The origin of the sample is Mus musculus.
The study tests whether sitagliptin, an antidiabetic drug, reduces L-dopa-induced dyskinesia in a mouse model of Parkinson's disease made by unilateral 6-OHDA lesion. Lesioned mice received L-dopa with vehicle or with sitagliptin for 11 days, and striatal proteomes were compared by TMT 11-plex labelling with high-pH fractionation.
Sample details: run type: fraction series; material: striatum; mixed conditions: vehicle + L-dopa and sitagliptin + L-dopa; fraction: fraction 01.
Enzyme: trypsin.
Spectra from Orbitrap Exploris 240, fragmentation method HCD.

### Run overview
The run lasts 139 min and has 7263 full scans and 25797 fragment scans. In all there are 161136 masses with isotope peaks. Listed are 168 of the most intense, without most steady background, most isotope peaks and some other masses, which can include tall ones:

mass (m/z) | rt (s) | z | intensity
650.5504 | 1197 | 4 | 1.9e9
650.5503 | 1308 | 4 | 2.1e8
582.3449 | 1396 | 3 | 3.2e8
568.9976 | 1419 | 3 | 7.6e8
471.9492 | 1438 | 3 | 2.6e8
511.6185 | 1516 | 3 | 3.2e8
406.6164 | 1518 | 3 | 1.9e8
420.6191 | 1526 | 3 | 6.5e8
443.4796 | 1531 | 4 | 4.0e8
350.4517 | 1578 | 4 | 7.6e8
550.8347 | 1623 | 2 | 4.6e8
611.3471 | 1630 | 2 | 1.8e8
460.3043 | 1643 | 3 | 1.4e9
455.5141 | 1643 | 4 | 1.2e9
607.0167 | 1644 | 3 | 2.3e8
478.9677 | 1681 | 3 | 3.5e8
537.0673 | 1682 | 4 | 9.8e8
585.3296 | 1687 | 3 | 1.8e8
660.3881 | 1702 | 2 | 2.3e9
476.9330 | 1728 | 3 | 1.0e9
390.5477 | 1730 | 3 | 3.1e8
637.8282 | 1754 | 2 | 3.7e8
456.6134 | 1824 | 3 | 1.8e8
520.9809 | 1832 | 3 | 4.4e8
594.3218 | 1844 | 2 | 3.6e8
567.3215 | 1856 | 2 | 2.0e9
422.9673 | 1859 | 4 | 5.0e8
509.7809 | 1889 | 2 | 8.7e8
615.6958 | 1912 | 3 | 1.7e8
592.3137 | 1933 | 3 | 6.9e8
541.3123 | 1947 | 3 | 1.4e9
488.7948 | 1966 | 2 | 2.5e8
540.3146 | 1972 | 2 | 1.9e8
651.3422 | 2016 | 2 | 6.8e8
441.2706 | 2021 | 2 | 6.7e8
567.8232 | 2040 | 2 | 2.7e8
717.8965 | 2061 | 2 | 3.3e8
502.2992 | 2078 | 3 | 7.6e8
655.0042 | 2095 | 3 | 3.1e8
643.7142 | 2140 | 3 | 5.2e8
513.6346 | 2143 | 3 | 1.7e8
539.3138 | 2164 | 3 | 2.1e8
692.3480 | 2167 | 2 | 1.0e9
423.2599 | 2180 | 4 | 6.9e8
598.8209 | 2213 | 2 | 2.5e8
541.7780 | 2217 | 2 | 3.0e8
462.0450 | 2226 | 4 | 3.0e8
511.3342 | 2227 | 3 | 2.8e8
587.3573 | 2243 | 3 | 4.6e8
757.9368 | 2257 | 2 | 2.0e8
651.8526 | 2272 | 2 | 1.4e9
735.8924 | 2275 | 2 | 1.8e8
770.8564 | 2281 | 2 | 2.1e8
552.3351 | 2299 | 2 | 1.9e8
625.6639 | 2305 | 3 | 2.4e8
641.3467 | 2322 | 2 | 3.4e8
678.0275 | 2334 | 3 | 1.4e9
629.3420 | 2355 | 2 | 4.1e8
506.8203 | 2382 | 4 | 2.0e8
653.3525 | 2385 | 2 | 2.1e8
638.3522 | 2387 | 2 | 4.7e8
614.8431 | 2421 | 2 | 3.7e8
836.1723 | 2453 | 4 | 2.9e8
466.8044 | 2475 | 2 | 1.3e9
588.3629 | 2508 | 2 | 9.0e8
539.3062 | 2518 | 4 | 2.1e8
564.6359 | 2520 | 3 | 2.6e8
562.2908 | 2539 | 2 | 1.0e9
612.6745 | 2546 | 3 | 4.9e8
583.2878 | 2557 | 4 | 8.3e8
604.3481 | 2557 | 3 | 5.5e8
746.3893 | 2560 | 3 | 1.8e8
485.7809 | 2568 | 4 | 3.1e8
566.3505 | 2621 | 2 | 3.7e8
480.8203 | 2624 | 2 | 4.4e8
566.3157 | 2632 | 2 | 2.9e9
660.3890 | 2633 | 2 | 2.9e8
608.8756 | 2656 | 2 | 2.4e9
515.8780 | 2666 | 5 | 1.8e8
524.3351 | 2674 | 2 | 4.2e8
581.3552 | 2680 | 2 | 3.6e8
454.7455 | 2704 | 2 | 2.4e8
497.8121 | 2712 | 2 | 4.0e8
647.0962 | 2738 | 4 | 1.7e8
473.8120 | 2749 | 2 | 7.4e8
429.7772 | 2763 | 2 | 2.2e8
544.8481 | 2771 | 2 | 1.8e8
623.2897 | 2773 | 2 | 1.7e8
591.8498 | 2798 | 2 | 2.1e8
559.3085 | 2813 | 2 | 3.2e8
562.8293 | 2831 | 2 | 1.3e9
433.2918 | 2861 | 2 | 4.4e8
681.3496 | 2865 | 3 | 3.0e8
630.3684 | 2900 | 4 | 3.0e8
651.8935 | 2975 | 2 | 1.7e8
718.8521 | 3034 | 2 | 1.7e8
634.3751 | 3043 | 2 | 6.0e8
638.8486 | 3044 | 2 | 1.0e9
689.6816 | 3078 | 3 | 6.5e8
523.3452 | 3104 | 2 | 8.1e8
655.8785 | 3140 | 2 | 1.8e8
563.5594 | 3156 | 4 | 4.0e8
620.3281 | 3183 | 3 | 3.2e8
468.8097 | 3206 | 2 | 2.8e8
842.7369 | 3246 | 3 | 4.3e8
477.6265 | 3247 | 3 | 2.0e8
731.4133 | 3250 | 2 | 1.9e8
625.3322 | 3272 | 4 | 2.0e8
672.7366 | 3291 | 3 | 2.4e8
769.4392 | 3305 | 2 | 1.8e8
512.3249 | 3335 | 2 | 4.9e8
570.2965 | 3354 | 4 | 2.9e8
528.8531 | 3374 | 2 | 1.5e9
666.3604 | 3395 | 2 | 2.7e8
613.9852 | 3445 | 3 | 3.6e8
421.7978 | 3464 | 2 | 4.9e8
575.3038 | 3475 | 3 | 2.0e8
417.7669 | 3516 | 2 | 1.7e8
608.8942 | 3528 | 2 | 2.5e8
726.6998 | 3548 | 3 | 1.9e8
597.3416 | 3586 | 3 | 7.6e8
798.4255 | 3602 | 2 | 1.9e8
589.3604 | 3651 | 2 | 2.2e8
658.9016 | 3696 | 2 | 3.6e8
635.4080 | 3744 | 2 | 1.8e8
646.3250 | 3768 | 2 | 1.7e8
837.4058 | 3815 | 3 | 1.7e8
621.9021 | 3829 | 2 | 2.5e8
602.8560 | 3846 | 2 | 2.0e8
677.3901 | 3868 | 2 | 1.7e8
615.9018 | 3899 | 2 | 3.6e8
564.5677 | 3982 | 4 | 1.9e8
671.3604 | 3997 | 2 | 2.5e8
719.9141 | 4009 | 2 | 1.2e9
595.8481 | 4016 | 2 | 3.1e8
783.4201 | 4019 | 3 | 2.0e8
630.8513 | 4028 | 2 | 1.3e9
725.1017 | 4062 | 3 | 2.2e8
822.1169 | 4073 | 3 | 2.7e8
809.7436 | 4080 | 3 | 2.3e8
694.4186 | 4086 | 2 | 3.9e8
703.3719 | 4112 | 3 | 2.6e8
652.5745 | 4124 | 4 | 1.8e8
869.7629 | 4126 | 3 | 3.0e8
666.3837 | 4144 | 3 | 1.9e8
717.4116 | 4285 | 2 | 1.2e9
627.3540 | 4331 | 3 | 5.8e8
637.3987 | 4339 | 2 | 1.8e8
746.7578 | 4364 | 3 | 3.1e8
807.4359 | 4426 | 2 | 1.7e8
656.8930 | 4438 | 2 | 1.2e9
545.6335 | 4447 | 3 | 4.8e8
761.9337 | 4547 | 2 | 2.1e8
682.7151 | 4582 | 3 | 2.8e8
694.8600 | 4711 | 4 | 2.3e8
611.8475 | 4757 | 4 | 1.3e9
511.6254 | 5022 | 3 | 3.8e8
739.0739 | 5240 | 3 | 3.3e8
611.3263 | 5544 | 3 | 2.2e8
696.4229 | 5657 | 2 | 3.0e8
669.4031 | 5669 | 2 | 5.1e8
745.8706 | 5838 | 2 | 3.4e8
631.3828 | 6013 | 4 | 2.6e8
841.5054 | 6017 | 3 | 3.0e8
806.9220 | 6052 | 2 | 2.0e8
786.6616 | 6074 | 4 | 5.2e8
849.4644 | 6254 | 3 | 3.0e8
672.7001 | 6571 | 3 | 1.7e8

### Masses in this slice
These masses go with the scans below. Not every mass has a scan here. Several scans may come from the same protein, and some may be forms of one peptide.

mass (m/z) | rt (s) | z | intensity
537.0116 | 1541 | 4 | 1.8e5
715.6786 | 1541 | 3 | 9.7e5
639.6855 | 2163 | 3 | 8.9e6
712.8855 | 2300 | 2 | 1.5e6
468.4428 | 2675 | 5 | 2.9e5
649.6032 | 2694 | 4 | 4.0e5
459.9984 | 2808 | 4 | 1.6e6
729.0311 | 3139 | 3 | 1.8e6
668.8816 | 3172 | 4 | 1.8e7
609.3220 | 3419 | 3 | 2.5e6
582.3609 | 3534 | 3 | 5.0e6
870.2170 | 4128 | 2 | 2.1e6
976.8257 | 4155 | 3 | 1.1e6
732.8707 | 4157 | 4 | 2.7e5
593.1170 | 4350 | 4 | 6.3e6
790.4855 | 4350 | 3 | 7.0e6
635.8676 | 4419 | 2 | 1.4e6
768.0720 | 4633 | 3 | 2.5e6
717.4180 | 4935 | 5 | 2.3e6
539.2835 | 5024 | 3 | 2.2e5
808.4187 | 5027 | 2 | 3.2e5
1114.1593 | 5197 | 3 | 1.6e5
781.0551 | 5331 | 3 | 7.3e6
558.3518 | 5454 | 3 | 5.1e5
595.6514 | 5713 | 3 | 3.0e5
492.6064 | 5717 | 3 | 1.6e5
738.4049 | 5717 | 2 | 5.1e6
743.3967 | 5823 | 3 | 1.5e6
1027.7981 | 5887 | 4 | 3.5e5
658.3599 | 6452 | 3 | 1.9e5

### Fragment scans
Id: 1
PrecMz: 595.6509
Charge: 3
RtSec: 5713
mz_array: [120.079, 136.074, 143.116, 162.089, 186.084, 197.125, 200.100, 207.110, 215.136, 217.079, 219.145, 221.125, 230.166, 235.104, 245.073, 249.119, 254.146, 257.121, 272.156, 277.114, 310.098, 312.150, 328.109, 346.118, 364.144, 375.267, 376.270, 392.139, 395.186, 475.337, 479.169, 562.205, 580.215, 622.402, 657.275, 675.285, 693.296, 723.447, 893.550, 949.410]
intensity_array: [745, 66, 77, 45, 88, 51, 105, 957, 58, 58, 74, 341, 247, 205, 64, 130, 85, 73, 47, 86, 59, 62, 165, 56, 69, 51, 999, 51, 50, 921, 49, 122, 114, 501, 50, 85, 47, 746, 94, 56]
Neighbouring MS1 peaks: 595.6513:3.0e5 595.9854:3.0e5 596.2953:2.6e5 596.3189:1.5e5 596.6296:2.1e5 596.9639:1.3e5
Peak identities:
120.079,imm(F)
186.084,internal QG
197.125,internal TI-H2O
200.100,internal AQ
207.110,a2
215.136,internal TI
217.079,internal DT
221.125,internal TF-CO
230.166,tag ion
235.104,b2
245.073,internal ED
249.119,internal TF
254.146,internal GIT-H2O
257.121,internal AQG
272.156,internal GIT
277.114,internal FE
328.109,internal EDT-H2O
346.118,internal EDT
364.144,b3
376.270,y1
392.139,internal FED
475.337,y2
479.169,b4
562.205,b5-H2O
580.215,b5
622.402,y3
675.285,b6-H2O
693.296,b6
723.447,y4
893.550,y6
949.410,b9
Ranking:
- SFEDTIAQGITFVK(tmt), 99%
From: Thioredoxin domain-containing protein 5 (Txndc5, Q91W90)

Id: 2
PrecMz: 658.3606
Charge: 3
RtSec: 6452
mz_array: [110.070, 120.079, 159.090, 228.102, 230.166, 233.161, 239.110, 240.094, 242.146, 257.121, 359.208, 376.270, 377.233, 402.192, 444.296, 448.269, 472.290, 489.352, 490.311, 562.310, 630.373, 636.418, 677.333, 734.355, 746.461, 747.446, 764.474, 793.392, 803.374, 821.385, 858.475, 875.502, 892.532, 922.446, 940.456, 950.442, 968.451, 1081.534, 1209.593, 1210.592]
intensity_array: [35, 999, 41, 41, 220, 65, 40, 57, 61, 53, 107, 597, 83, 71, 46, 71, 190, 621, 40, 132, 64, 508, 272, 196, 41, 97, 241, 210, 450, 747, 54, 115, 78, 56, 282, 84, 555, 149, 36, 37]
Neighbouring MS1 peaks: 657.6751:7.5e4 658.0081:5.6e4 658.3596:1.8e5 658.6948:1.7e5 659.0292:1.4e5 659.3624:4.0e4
Peak identities:
120.079,imm(F)
230.166,tag ion
242.146,internal LQ
257.121,internal QQ
376.270,y1
377.233,b1
448.269,b2
489.352,y2
562.310,b3
636.418,y3
677.333,b4
734.355,b5
746.461,y4-H2O
747.446,y4-NH3
764.474,y4
793.392,a6
803.374,b6-H2O
821.385,b6
875.502,y5-NH3
892.532,y5
940.456,a7
950.442,b7-H2O
968.451,b7
1081.534,b8
1209.593,b9
1210.592,b9 iso1
Ranking:
- (tmt)-FANDGSFLQQFLK(tmt), 99%
From: SURP and G-patch domain-containing protein 1 (Sugp1, Q8CH02)

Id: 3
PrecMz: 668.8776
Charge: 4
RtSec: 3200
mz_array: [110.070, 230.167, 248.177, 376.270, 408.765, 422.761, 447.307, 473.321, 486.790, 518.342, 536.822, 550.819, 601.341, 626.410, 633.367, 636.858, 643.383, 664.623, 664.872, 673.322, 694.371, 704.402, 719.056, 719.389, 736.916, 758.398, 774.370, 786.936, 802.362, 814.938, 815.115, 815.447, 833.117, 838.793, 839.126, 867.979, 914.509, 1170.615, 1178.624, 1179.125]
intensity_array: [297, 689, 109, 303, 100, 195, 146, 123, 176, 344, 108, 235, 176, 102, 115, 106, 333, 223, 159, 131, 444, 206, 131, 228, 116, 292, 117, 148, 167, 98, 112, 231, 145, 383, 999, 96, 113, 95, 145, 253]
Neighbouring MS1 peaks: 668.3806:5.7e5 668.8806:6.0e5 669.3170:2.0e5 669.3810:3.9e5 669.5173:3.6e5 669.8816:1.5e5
Peak identities:
230.167,tag ion
376.270,y1
422.761,b4++
447.307,y2
486.790,b5++
518.342,y3
550.819,b6++
601.341,b7++
633.367,y4
636.858,b8++
643.383,y10++
664.623,p-NH3++++
664.872,p-NH3++++ iso1
694.371,b9++
704.402,y5
719.056,b16+++
719.389,b16+++ iso1
758.398,b10++
786.936,y13++
814.938,b11++
914.509,y7-NH3
Ranking:
- (tmt)-GK(tmt)AEQQTADQLLARADAAK(tmt), 99%
From: Laminin subunit gamma-1 (Lamc1, P02468)

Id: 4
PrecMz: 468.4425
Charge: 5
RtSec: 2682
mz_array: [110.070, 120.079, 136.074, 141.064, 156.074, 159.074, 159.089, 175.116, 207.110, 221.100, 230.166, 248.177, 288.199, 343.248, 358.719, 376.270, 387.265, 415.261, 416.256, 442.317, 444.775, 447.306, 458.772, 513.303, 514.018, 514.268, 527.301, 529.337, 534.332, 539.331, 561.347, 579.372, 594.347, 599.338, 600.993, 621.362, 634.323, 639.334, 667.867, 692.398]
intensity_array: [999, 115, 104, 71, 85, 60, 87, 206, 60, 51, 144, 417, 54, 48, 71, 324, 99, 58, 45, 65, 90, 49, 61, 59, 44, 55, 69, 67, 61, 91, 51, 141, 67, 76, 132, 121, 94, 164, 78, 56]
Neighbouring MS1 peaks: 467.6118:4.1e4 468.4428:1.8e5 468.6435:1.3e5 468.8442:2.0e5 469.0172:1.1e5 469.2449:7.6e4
Peak identities:
110.070,imm(H)
120.079,imm(F)
175.116,y1
230.166,tag ion
288.199,y2
387.265,y3
534.332,y4
621.362,y5
Ranking:
- (tmt)-VGEHN(deam)GGRDLDSLHSFVLR, 60%
From: Thioredoxin domain-containing protein 5 (Txndc5, Q91W90), if the peptide is right

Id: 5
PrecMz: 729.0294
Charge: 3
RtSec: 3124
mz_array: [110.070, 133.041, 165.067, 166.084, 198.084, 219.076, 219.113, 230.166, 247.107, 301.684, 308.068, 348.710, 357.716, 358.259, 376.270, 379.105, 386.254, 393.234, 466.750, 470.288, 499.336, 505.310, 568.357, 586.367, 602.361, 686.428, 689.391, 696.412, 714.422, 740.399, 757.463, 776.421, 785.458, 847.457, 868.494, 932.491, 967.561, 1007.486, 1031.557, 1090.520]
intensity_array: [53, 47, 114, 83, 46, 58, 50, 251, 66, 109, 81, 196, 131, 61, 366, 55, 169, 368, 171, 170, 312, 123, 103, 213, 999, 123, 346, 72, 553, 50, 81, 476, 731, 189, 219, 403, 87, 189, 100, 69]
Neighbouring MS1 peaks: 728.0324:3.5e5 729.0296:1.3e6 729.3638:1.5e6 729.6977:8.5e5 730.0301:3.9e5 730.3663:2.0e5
Peak identities:
133.041,imm(C(cam))
219.076,internal AM(ox)
219.113,internal M(ox)V-CO
230.166,tag ion
247.107,internal M(ox)V
301.684,y3++
308.068,internal M(ox)C(cam)
358.259,a2
376.270,y1
379.105,internal M(ox)C(cam)A
386.254,b2
499.336,b3
505.310,y2
568.357,b4-H2O
586.367,b4
602.361,y3
686.428,a5
689.391,y4
696.412,b5-H2O
714.422,b5
757.463,a6
776.421,y5
785.458,b6
847.457,y6
868.494,b7-CH4SO
932.491,b7
967.561,b8-CH4SO
1007.486,y7
1031.557,b8
1090.520,y8-CH4SO
Ranking:
- (tmt)-GVLSQAM(ox)VM(ox)C(cam)ASSPEK(tmt), 99%
From: Aminoacyl tRNA synthase complex-interacting multifunctional protein 1 (Aimp1, P31230)

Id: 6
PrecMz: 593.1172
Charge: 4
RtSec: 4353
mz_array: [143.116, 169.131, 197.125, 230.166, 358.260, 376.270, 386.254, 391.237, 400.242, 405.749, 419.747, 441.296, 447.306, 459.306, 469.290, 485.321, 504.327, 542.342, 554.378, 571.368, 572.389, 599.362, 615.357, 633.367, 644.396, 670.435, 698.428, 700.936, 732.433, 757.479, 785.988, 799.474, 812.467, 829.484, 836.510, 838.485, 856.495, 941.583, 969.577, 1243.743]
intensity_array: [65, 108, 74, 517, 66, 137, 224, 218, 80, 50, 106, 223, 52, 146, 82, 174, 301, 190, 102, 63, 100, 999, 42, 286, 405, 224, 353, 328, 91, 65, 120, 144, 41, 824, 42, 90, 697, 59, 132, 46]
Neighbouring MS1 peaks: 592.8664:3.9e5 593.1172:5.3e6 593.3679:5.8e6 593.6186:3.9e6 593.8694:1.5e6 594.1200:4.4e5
Peak identities:
169.131,internal PV-CO
197.125,internal PV
230.166,tag ion
358.260,a2
376.270,y1
386.254,b2
441.296,internal TK(tmt)-H2O
447.306,y2
459.306,internal TK(tmt)
485.321,b3
504.327,y3
542.342,b4
554.378,internal K(tmt)PV
571.368,a5
572.389,internal ITK(tmt)
599.362,b5
615.357,y4-H2O
633.367,y4
644.396,y8++
670.435,a6
698.428,b6
700.936,y9++
732.433,y5
757.479,y10++
785.988,y11++
799.474,b7
812.467,y6-NH3
829.484,y6
836.510,y12++
838.485,b8-H2O
856.495,b8
941.583,a9
969.577,b9
Ranking:
- (tmt)-GVVGGVTGIITK(tmt)PVEGAK(tmt), 99%
From: Intermembrane lipid transfer protein VPS13C (Vps13c, Q8BX70)

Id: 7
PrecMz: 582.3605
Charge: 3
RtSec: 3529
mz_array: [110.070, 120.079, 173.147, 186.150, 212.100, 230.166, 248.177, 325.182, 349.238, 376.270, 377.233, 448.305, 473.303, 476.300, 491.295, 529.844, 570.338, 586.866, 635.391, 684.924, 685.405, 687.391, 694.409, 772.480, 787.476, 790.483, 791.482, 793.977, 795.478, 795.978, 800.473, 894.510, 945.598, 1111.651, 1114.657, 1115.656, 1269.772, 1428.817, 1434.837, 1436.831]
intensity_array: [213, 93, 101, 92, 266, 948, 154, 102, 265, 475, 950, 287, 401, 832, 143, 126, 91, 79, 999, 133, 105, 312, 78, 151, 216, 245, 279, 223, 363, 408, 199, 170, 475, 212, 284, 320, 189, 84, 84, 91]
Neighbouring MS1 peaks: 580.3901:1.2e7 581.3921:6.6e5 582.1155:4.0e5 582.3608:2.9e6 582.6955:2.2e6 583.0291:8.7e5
Peak identities:
120.079,imm(F)
212.100,internal PN
230.166,tag ion
325.182,internal PNL
349.238,a1
376.270,y1
377.233,b1
448.305,a2
473.303,y4++
476.300,b2
491.295,y2
529.844,y5++
570.338,internal PK(tmt)D
586.866,y6++
635.391,y7++
684.924,y8++
685.405,b8++
687.391,b4
772.480,a5
800.473,b5
894.510,internal PNLPK(tmt)D
945.598,y4
1269.772,y7
Ranking:
- (tmt)-FVPNLPK(tmt)DK(tmt), 99%
From: Dipeptidyl peptidase 3 (Dpp3, Q99KK7)

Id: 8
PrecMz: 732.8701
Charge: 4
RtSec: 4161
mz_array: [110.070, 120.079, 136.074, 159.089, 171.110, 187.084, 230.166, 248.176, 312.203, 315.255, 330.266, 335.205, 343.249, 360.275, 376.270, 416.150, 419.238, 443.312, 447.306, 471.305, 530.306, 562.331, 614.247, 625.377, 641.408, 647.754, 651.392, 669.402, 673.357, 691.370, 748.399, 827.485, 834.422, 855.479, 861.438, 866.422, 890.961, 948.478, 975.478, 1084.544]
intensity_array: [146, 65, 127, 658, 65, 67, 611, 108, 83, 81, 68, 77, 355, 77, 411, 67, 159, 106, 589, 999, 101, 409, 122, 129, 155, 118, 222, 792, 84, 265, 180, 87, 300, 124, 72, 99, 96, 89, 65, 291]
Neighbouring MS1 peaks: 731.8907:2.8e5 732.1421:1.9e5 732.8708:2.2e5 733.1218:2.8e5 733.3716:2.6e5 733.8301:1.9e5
Peak identities:
136.074,imm(Y)
159.089,imm(W)
171.110,internal LG
230.166,tag ion
315.255,a1
343.249,b1
376.270,y1
416.150,internal WND
443.312,a2
447.306,y2
471.305,b2
530.306,internal GDK(tmt)
562.331,y3
614.247,internal PTWND
641.408,a4
651.392,b4-H2O
669.402,b4
673.357,y4-H2O
691.370,y4
827.485,a5
834.422,y11-CH4SO++
855.479,b5
861.438,y6-CH4SO
866.422,y11++
975.478,y7-CH4SO
1084.544,b7
Ranking:
- (tmt)-LQPTWNDLGDK(tmt)YNSM(ox)EDAK(tmt), 99%
From: Thioredoxin domain-containing protein 5 (Txndc5, Q91W90)

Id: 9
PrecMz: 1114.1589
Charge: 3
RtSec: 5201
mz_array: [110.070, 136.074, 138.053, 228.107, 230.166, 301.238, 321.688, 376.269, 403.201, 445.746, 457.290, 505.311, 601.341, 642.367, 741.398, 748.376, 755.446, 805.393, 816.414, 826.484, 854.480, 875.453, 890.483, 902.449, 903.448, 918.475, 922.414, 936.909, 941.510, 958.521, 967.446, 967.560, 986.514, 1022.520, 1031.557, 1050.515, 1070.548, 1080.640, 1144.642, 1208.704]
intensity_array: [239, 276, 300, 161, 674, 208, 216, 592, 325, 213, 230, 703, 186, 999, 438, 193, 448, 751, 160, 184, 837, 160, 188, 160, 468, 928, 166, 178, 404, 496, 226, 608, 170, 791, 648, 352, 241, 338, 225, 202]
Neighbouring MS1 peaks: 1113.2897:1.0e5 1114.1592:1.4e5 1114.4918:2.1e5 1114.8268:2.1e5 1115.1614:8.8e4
Peak identities: nothing assigned
Ranking: unidentified

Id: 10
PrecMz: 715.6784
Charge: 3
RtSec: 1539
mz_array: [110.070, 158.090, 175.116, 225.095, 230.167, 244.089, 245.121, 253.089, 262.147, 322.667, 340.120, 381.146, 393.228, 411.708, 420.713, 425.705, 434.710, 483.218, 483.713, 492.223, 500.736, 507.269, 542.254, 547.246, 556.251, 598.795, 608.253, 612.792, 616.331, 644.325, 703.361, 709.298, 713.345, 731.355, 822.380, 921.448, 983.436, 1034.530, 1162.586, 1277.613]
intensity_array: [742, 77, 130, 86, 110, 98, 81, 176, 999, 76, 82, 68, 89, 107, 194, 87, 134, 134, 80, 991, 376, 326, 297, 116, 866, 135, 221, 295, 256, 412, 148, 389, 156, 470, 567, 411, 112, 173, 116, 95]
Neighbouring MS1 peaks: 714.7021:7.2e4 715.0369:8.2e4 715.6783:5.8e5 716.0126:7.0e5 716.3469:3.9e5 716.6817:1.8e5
Peak identities:
110.070,imm(H)
158.090,y1-NH3
175.116,y1
225.095,internal HS
230.167,tag ion
244.089,internal DQ
245.121,y2-NH3
253.089,internal HD
262.147,y2
322.667,b3++
340.120,internal SHD
381.146,internal HDQ
393.228,b1
425.705,b5-H2O++
434.710,b5++
483.218,b6-H2O++
483.713,b6-NH3++
492.223,b6++
507.269,b2
547.246,b7-H2O++
556.251,b7++
608.253,y6
612.792,b8++
616.331,a3
644.325,b3
703.361,a4
709.298,y7
713.345,b4-H2O
731.355,b4
822.380,y8
921.448,y9
983.436,b6
1034.530,y10
1162.586,y11
1277.613,y12
Ranking:
- (tmt)-YNHSHDQLVLTGSSDSR, 99%
From: EARP and GARP complex-interacting protein 1 (Eipr1, Q8K0G5)

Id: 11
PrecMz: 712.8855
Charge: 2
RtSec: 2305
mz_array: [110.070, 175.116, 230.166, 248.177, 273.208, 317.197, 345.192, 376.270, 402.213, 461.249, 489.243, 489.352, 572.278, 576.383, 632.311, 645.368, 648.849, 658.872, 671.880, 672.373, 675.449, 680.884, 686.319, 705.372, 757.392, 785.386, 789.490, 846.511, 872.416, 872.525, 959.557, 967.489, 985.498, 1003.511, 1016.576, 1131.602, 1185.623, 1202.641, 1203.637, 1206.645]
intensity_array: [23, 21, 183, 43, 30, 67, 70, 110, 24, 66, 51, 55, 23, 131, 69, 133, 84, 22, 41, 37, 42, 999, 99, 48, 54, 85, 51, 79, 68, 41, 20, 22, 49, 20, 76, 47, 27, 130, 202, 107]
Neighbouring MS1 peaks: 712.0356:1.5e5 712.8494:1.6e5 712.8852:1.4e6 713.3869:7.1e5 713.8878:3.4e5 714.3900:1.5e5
Peak identities:
230.166,tag ion
317.197,a1
345.192,b1
376.270,y1
402.213,b2
461.249,a3
489.243,b3
489.352,y2
572.278,b4-CH4SO
576.383,y3
675.449,y4
680.884,p-CH4SO++
686.319,b5-CH4SO
785.386,b6-CH4SO
789.490,y5
872.416,b7-CH4SO
872.525,y6-CH4SO
959.557,y7-CH4SO
985.498,b8-CH4SO
1016.576,y8-CH4SO
Ranking:
- (tmt)-DGSM(ox)NVSLK(tmt), 99%
From: Intermembrane lipid transfer protein VPS13C (Vps13c, Q8BX70)

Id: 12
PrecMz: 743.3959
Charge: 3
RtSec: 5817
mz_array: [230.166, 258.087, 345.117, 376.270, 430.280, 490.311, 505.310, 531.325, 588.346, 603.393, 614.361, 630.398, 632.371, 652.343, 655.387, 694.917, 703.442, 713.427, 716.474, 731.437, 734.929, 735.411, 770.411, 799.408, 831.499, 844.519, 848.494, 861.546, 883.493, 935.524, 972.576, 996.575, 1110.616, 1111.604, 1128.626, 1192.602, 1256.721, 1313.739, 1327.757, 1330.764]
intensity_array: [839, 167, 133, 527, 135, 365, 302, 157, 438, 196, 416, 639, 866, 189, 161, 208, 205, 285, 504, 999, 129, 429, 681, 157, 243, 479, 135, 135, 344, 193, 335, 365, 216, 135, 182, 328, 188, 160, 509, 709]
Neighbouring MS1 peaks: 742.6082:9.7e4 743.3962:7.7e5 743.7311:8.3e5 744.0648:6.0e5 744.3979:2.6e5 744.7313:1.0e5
Peak identities:
230.166,tag ion
345.117,internal PC(cam)S
376.270,y1
430.280,b2
505.310,y2
531.325,b3
588.346,y3-CH4SO
614.361,b4-H2O
632.371,b4
652.343,y3
703.442,a5
713.427,b5-H2O
731.437,b5
735.411,y4-CH4SO
799.408,y4
844.519,b6
848.494,y5-CH4SO
935.524,y6-CH4SO
972.576,b7
1192.602,y8-CH4SO
Ranking:
- (tmt)-SITTVLQPC(cam)SLFM(ox)EK(tmt), 99%
From: Intermembrane lipid transfer protein VPS13C (Vps13c, Q8BX70)

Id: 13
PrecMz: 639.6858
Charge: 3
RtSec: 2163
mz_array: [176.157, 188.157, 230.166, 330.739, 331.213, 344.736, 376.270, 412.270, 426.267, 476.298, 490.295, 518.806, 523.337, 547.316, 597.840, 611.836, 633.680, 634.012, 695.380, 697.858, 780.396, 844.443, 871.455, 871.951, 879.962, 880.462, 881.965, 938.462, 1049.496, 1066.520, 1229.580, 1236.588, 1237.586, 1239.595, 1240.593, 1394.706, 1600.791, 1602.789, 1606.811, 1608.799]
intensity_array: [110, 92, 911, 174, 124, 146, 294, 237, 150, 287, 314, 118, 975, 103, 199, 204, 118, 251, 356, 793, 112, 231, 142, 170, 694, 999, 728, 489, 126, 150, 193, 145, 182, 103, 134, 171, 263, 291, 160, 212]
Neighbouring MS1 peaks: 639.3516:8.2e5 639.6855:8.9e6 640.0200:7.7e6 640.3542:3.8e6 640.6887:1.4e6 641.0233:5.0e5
Peak identities:
230.166,tag ion
331.213,b1
344.736,b2++
376.270,y1
426.267,b3++
490.295,b4++
518.806,b5++
523.337,y2
547.316,b6++
611.836,b7++
633.680,p-H2O+++
634.012,p-NH3+++
695.380,y4
697.858,b9++
938.462,y7
1049.496,y8-NH3
1066.520,y8
1229.580,y9
1394.706,b9
Ranking:
- (tmt)-TK(tmt)YQGGEGDFK(tmt), 99%
From: Claudin-10 (Cldn10, Q9Z0S6)

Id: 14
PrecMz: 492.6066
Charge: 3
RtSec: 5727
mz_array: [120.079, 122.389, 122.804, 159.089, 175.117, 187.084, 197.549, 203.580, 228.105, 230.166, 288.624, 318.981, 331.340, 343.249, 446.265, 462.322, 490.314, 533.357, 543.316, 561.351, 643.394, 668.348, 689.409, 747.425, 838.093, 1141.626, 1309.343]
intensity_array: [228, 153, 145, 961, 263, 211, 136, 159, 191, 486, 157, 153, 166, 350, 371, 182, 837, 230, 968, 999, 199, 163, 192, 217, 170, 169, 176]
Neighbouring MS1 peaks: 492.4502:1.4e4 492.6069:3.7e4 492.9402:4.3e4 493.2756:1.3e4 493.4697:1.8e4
Peak identities:
120.079,imm(F)
159.089,imm(W)
175.117,y1
230.166,tag ion
343.249,b1
446.265,y4
462.322,a2
490.314,b2
533.357,a3
543.316,y5
561.351,b3
747.425,b4
Ranking:
- (tmt)-LFAWADPTGIR, 99%
From: Intermembrane lipid transfer protein VPS13C (Vps13c, Q8BX70)

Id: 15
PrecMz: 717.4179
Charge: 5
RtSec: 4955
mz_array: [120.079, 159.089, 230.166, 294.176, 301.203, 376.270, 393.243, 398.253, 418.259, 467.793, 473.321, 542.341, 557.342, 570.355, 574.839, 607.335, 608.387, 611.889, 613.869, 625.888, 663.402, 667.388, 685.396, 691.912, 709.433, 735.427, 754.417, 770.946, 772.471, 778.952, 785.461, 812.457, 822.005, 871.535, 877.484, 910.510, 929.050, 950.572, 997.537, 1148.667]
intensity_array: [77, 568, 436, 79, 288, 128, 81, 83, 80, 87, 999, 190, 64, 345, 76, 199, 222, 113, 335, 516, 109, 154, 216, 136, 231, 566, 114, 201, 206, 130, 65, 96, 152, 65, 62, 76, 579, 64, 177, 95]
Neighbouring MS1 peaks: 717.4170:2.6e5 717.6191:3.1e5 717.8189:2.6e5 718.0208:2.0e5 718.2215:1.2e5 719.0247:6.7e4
Peak identities:
159.089,imm(W)
230.166,tag ion
294.176,internal PPV
301.203,b1
376.270,y1
393.243,internal PPVV
398.253,b2
473.321,y2
542.341,internal PSK(tmt)
570.355,y6++
607.335,internal PPVVVD
608.387,b4
613.869,y7++
625.888,b8++
663.402,y8++
667.388,y4-H2O
685.396,y4
691.912,y9++
709.433,b5
735.427,y10++
770.946,y11++
772.471,b11++
822.005,b12++
871.535,b13++
929.050,b14++
Ranking:
- (tmt)-APPLTPSK(tmt)PPVVVDWASGVSPK(tmt)PDPK(tmt), 99%
From: RAS guanyl-releasing protein 1 (Rasgrp1, Q9Z1S3)

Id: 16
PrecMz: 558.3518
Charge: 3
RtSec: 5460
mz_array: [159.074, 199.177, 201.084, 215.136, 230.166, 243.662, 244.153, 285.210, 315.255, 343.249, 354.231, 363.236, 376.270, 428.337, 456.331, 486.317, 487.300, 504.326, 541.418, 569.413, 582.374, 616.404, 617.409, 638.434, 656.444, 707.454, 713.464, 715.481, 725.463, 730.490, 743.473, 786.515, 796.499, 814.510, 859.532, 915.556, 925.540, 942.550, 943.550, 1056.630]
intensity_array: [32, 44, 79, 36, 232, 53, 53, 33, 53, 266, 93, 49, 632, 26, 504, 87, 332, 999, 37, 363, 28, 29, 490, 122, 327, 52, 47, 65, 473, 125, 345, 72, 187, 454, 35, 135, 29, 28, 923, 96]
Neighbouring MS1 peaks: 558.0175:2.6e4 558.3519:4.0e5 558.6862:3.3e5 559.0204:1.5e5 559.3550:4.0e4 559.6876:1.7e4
Peak identities:
159.074,internal SA
201.084,internal AE
230.166,tag ion
244.153,y2-NH3++
315.255,a1
343.249,b1
376.270,y1
428.337,a2
456.331,b2
486.317,y2-H2O
487.300,y2-NH3
504.326,y2
541.418,a3
569.413,b3
617.409,y3
638.434,b4-H2O
656.444,b4
713.464,y4-NH3
715.481,a5
725.463,b5-H2O
730.490,y4
743.473,b5
786.515,a6
796.499,b6-H2O
814.510,b6
859.532,y5
915.556,a7
925.540,b7-H2O
943.550,b7
1056.630,b8
Ranking:
- (tmt)-IIISSAELLQK(tmt), 99%
From: RAS guanyl-releasing protein 1 (Rasgrp1, Q9Z1S3)

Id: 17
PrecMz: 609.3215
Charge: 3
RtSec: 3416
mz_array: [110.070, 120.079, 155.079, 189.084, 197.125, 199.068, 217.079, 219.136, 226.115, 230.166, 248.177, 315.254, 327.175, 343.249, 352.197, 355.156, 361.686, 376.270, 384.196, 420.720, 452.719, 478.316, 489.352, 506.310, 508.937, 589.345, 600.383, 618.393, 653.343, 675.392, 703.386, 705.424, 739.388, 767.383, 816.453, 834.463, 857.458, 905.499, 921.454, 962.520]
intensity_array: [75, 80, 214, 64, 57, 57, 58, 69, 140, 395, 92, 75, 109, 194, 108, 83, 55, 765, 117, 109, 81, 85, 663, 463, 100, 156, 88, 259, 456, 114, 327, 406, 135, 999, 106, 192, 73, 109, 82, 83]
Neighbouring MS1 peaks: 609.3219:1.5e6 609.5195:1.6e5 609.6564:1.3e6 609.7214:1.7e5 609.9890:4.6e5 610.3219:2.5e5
Peak identities:
155.079,internal PG
189.084,internal ES-CO
199.068,internal ES-H2O
217.079,internal ES
226.115,internal PGA
230.166,tag ion
315.254,a1
343.249,b1
355.156,internal PGAE
376.270,y1
478.316,a2
489.352,y2
506.310,b2
589.345,b3-CH4SO
600.383,y3-H2O
618.393,y3
653.343,b3
703.386,b4-CH4SO
705.424,y4
739.388,a4
767.383,b4
816.453,y5-H2O
834.463,y5
857.458,b6-CH4SO
905.499,y6
921.454,b6
962.520,y7
Ranking:
- (tmt)-LYM(ox)NPGAESELK(tmt), 99%
From: Intermembrane lipid transfer protein VPS13C (Vps13c, Q8BX70)

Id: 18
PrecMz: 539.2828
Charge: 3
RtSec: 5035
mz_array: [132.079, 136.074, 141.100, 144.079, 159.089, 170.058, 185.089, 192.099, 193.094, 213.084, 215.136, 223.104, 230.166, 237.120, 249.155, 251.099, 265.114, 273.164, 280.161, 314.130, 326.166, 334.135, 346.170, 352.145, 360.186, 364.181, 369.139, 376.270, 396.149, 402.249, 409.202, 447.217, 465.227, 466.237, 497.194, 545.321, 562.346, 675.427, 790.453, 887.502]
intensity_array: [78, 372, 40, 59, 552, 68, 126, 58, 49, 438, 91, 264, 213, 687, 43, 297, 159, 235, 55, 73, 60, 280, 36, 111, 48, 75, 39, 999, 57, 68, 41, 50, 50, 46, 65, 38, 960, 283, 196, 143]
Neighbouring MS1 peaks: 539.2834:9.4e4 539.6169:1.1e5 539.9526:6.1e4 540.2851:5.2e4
Peak identities:
136.074,imm(Y)
159.089,imm(W)
185.089,internal PD-CO
213.084,internal PD
215.136,internal LT
223.104,internal YS-CO
230.166,tag ion
237.120,a2
251.099,internal YS
265.114,b2
273.164,y2-NH3++
314.130,internal TPD
326.166,internal PDL
334.135,b3-H2O
346.170,internal SYL-H2O
352.145,b3
364.181,internal SYL
376.270,y1
465.227,internal SYLT
497.194,b4-H2O
545.321,y2-NH3
562.346,y2
675.427,y3
790.453,y4
887.502,y5
Ranking:
- TYSYLTPDLWK(tmt), 99%
From: Small ribosomal subunit protein uS5 (Rps2, P25444)

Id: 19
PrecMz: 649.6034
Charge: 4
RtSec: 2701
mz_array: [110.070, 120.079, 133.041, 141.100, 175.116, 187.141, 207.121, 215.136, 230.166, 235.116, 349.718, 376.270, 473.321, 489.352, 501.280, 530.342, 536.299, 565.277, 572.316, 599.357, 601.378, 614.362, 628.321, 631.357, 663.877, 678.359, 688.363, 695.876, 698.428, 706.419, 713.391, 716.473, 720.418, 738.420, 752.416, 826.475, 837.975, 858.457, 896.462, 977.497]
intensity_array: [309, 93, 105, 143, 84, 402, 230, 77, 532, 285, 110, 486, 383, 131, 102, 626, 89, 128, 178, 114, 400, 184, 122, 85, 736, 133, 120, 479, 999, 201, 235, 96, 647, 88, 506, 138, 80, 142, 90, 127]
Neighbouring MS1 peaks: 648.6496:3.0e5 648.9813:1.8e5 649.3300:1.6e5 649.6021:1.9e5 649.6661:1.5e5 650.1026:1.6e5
Peak identities:
110.070,imm(H)
133.041,imm(C(cam))
207.121,internal PH-CO
230.166,tag ion
235.116,internal PH
349.718,y5++
376.270,y1
473.321,y2
501.280,b3-CH4SO
530.342,y3
565.277,b3
601.378,y4
614.362,b4-CH4SO
631.357,b7++
678.359,b4
695.876,b8++
698.428,y5
713.391,internal PK(tmt)EE
752.416,b9++
826.475,internal PK(tmt)EEL
858.457,y6
Ranking:
- (tmt)-M(ox)TSIPK(tmt)EELPHC(cam)PAGPK(tmt), 99%
From: E3 ubiquitin-protein ligase MYCBP2 (Mycbp2, Q7TPH6)

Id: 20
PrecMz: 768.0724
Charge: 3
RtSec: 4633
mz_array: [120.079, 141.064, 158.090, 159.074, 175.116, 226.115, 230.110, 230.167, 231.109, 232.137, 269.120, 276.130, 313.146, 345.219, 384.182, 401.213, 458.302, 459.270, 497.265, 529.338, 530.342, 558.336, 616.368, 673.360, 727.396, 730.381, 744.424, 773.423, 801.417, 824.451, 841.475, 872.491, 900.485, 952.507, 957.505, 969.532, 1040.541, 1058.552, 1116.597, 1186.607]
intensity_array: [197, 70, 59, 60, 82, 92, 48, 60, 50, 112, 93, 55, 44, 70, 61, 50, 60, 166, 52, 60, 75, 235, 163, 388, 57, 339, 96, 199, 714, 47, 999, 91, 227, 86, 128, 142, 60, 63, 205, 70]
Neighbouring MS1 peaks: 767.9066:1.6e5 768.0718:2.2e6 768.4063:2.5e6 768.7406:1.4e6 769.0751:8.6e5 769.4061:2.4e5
Peak identities:
120.079,imm(F)
141.064,internal GT-H2O
158.090,y1-NH3
159.074,internal GT
175.116,y1
226.115,internal QP
230.110,internal TQ
230.167,tag ion
232.137,y2
276.130,internal QF
313.146,internal PQS
345.219,y3
384.182,internal PQSA
458.302,y4
459.270,b3
497.265,internal PQSAL
529.338,y5
530.342,a4
558.336,b4
616.368,y6
673.360,b5
727.396,y7-NH3
730.381,b6
744.424,y7
773.423,a7
801.417,b7
824.451,y8-NH3
841.475,y8
872.491,a8
900.485,b8
952.507,y9-NH3
957.505,b9
969.532,y9
1040.541,b10-H2O
1058.552,b10
1116.597,y10
1186.607,b11
Ranking:
- (tmt)-AGTVN(deam)GAVGTQFQPQSALLGR, 99%
From: Metastasis-associated protein MTA3 (Mta3, Q924K8)

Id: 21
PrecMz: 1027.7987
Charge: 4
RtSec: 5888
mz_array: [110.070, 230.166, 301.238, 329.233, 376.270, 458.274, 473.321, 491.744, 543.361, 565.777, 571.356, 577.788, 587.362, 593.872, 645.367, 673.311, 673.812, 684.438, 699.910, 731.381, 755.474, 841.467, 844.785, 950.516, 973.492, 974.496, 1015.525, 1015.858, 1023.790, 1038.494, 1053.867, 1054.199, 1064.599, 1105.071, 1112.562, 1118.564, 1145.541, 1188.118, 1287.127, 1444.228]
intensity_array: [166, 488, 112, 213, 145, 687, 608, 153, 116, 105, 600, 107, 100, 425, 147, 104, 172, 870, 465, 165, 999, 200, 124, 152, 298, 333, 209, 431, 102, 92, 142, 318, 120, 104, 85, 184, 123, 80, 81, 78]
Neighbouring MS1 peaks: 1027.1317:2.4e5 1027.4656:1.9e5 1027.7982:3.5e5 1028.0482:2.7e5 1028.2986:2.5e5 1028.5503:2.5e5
Peak identities:
230.166,tag ion
301.238,a1
329.233,b1
376.270,y1
458.274,b2
473.321,y2
543.361,a3
571.356,b3
587.362,y3
593.872,y6++
684.438,b4
699.910,y8++
755.474,b5
841.467,y11++
844.785,y18+++
950.516,y13++
1015.525,y24+++
1015.858,y24+++ iso1
1053.867,y25+++
1054.199,y25+++ iso1
1064.599,b8
1105.071,b19++
1118.564,y27+++
Ranking:
- (tmt)-VEILAPPN(deam)GSVPGDRITFDAFPGEPDK(tmt)ELNPK(tmt), 85%
From: Aminoacyl tRNA synthase complex-interacting multifunctional protein 1 (Aimp1, P31230)

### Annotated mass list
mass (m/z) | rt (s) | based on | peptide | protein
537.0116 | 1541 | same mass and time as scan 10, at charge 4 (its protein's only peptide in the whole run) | (tmt)-YNHSHDQLVLTGSSDSR | Eipr1 (rests on one peptide)
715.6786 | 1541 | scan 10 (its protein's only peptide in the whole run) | (tmt)-YNHSHDQLVLTGSSDSR | Eipr1 (rests on one peptide)
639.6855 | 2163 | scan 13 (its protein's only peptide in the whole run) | (tmt)-TK(tmt)YQGGEGDFK(tmt) | Cldn10 (rests on one peptide)
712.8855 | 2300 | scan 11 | (tmt)-DGSM(ox)NVSLK(tmt) | Vps13c
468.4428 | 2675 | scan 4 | (tmt)-VGEHN(deam)GGRDLDSLHSFVLR (uncertain) | Txndc5, if the peptide is right
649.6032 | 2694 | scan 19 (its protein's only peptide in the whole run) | (tmt)-M(ox)TSIPK(tmt)EELPHC(cam)PAGPK(tmt) | Mycbp2 (rests on one peptide)
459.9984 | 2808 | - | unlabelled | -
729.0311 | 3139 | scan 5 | (tmt)-GVLSQAM(ox)VM(ox)C(cam)ASSPEK(tmt) | Aimp1
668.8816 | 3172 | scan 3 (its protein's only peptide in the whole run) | (tmt)-GK(tmt)AEQQTADQLLARADAAK(tmt) | Lamc1 (rests on one peptide)
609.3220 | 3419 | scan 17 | (tmt)-LYM(ox)NPGAESELK(tmt) | Vps13c
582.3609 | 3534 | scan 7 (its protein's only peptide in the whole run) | (tmt)-FVPNLPK(tmt)DK(tmt) | Dpp3 (rests on one peptide)
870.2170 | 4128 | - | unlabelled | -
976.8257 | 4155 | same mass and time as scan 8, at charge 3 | (tmt)-LQPTWNDLGDK(tmt)YNSM(ox)EDAK(tmt) | Txndc5
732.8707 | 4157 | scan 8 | (tmt)-LQPTWNDLGDK(tmt)YNSM(ox)EDAK(tmt) | Txndc5
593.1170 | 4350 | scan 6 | (tmt)-GVVGGVTGIITK(tmt)PVEGAK(tmt) | Vps13c
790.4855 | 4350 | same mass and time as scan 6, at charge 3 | (tmt)-GVVGGVTGIITK(tmt)PVEGAK(tmt) | Vps13c
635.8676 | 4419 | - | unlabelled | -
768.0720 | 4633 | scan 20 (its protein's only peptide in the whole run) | (tmt)-AGTVN(deam)GAVGTQFQPQSALLGR | Mta3 (rests on one peptide)
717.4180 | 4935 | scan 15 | (tmt)-APPLTPSK(tmt)PPVVVDWASGVSPK(tmt)PDPK(tmt) | Rasgrp1
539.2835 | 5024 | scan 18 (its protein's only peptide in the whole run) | TYSYLTPDLWK(tmt) | Rps2 (rests on one peptide)
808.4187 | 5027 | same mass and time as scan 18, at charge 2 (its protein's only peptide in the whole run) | TYSYLTPDLWK(tmt) | Rps2 (rests on one peptide)
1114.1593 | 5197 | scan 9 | unlabelled | -
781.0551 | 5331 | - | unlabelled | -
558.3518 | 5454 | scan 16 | (tmt)-IIISSAELLQK(tmt) | Rasgrp1
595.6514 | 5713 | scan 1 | SFEDTIAQGITFVK(tmt) | Txndc5
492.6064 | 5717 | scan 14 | (tmt)-LFAWADPTGIR | Vps13c
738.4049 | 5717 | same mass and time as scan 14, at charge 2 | (tmt)-LFAWADPTGIR | Vps13c
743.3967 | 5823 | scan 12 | (tmt)-SITTVLQPC(cam)SLFM(ox)EK(tmt) | Vps13c
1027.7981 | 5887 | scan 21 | (tmt)-VEILAPPN(deam)GSVPGDRITFDAFPGEPDK(tmt)ELNPK(tmt) | Aimp1
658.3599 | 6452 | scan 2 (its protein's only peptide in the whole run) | (tmt)-FANDGSFLQQFLK(tmt) | Sugp1 (rests on one peptide)

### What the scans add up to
- Scans 1 and 8: 2 peptides of Thioredoxin domain-containing protein 5 (Txndc5, Q91W90). These scans cover residues 81-99 and 316-329 of its 417 residues. Scan 4 may belong here too.
- Scans 5 and 21: 2 peptides of Aminoacyl tRNA synthase complex-interacting multifunctional protein 1 (Aimp1, P31230). These scans cover residues 218-265 of its 310 residues.
- Scans 6, 11, 12, 14 and 17: 5 peptides of Intermembrane lipid transfer protein VPS13C (Vps13c, Q8BX70). These scans cover residues 305-316, 1981-1989, 2164-2178, 3003-3013 and 3522-3539 of its 3748 residues.
- Scans 15 and 16: 2 peptides of RAS guanyl-releasing protein 1 (Rasgrp1, Q9Z1S3). These scans cover residues 95-105 and 440-465 of its 795 residues.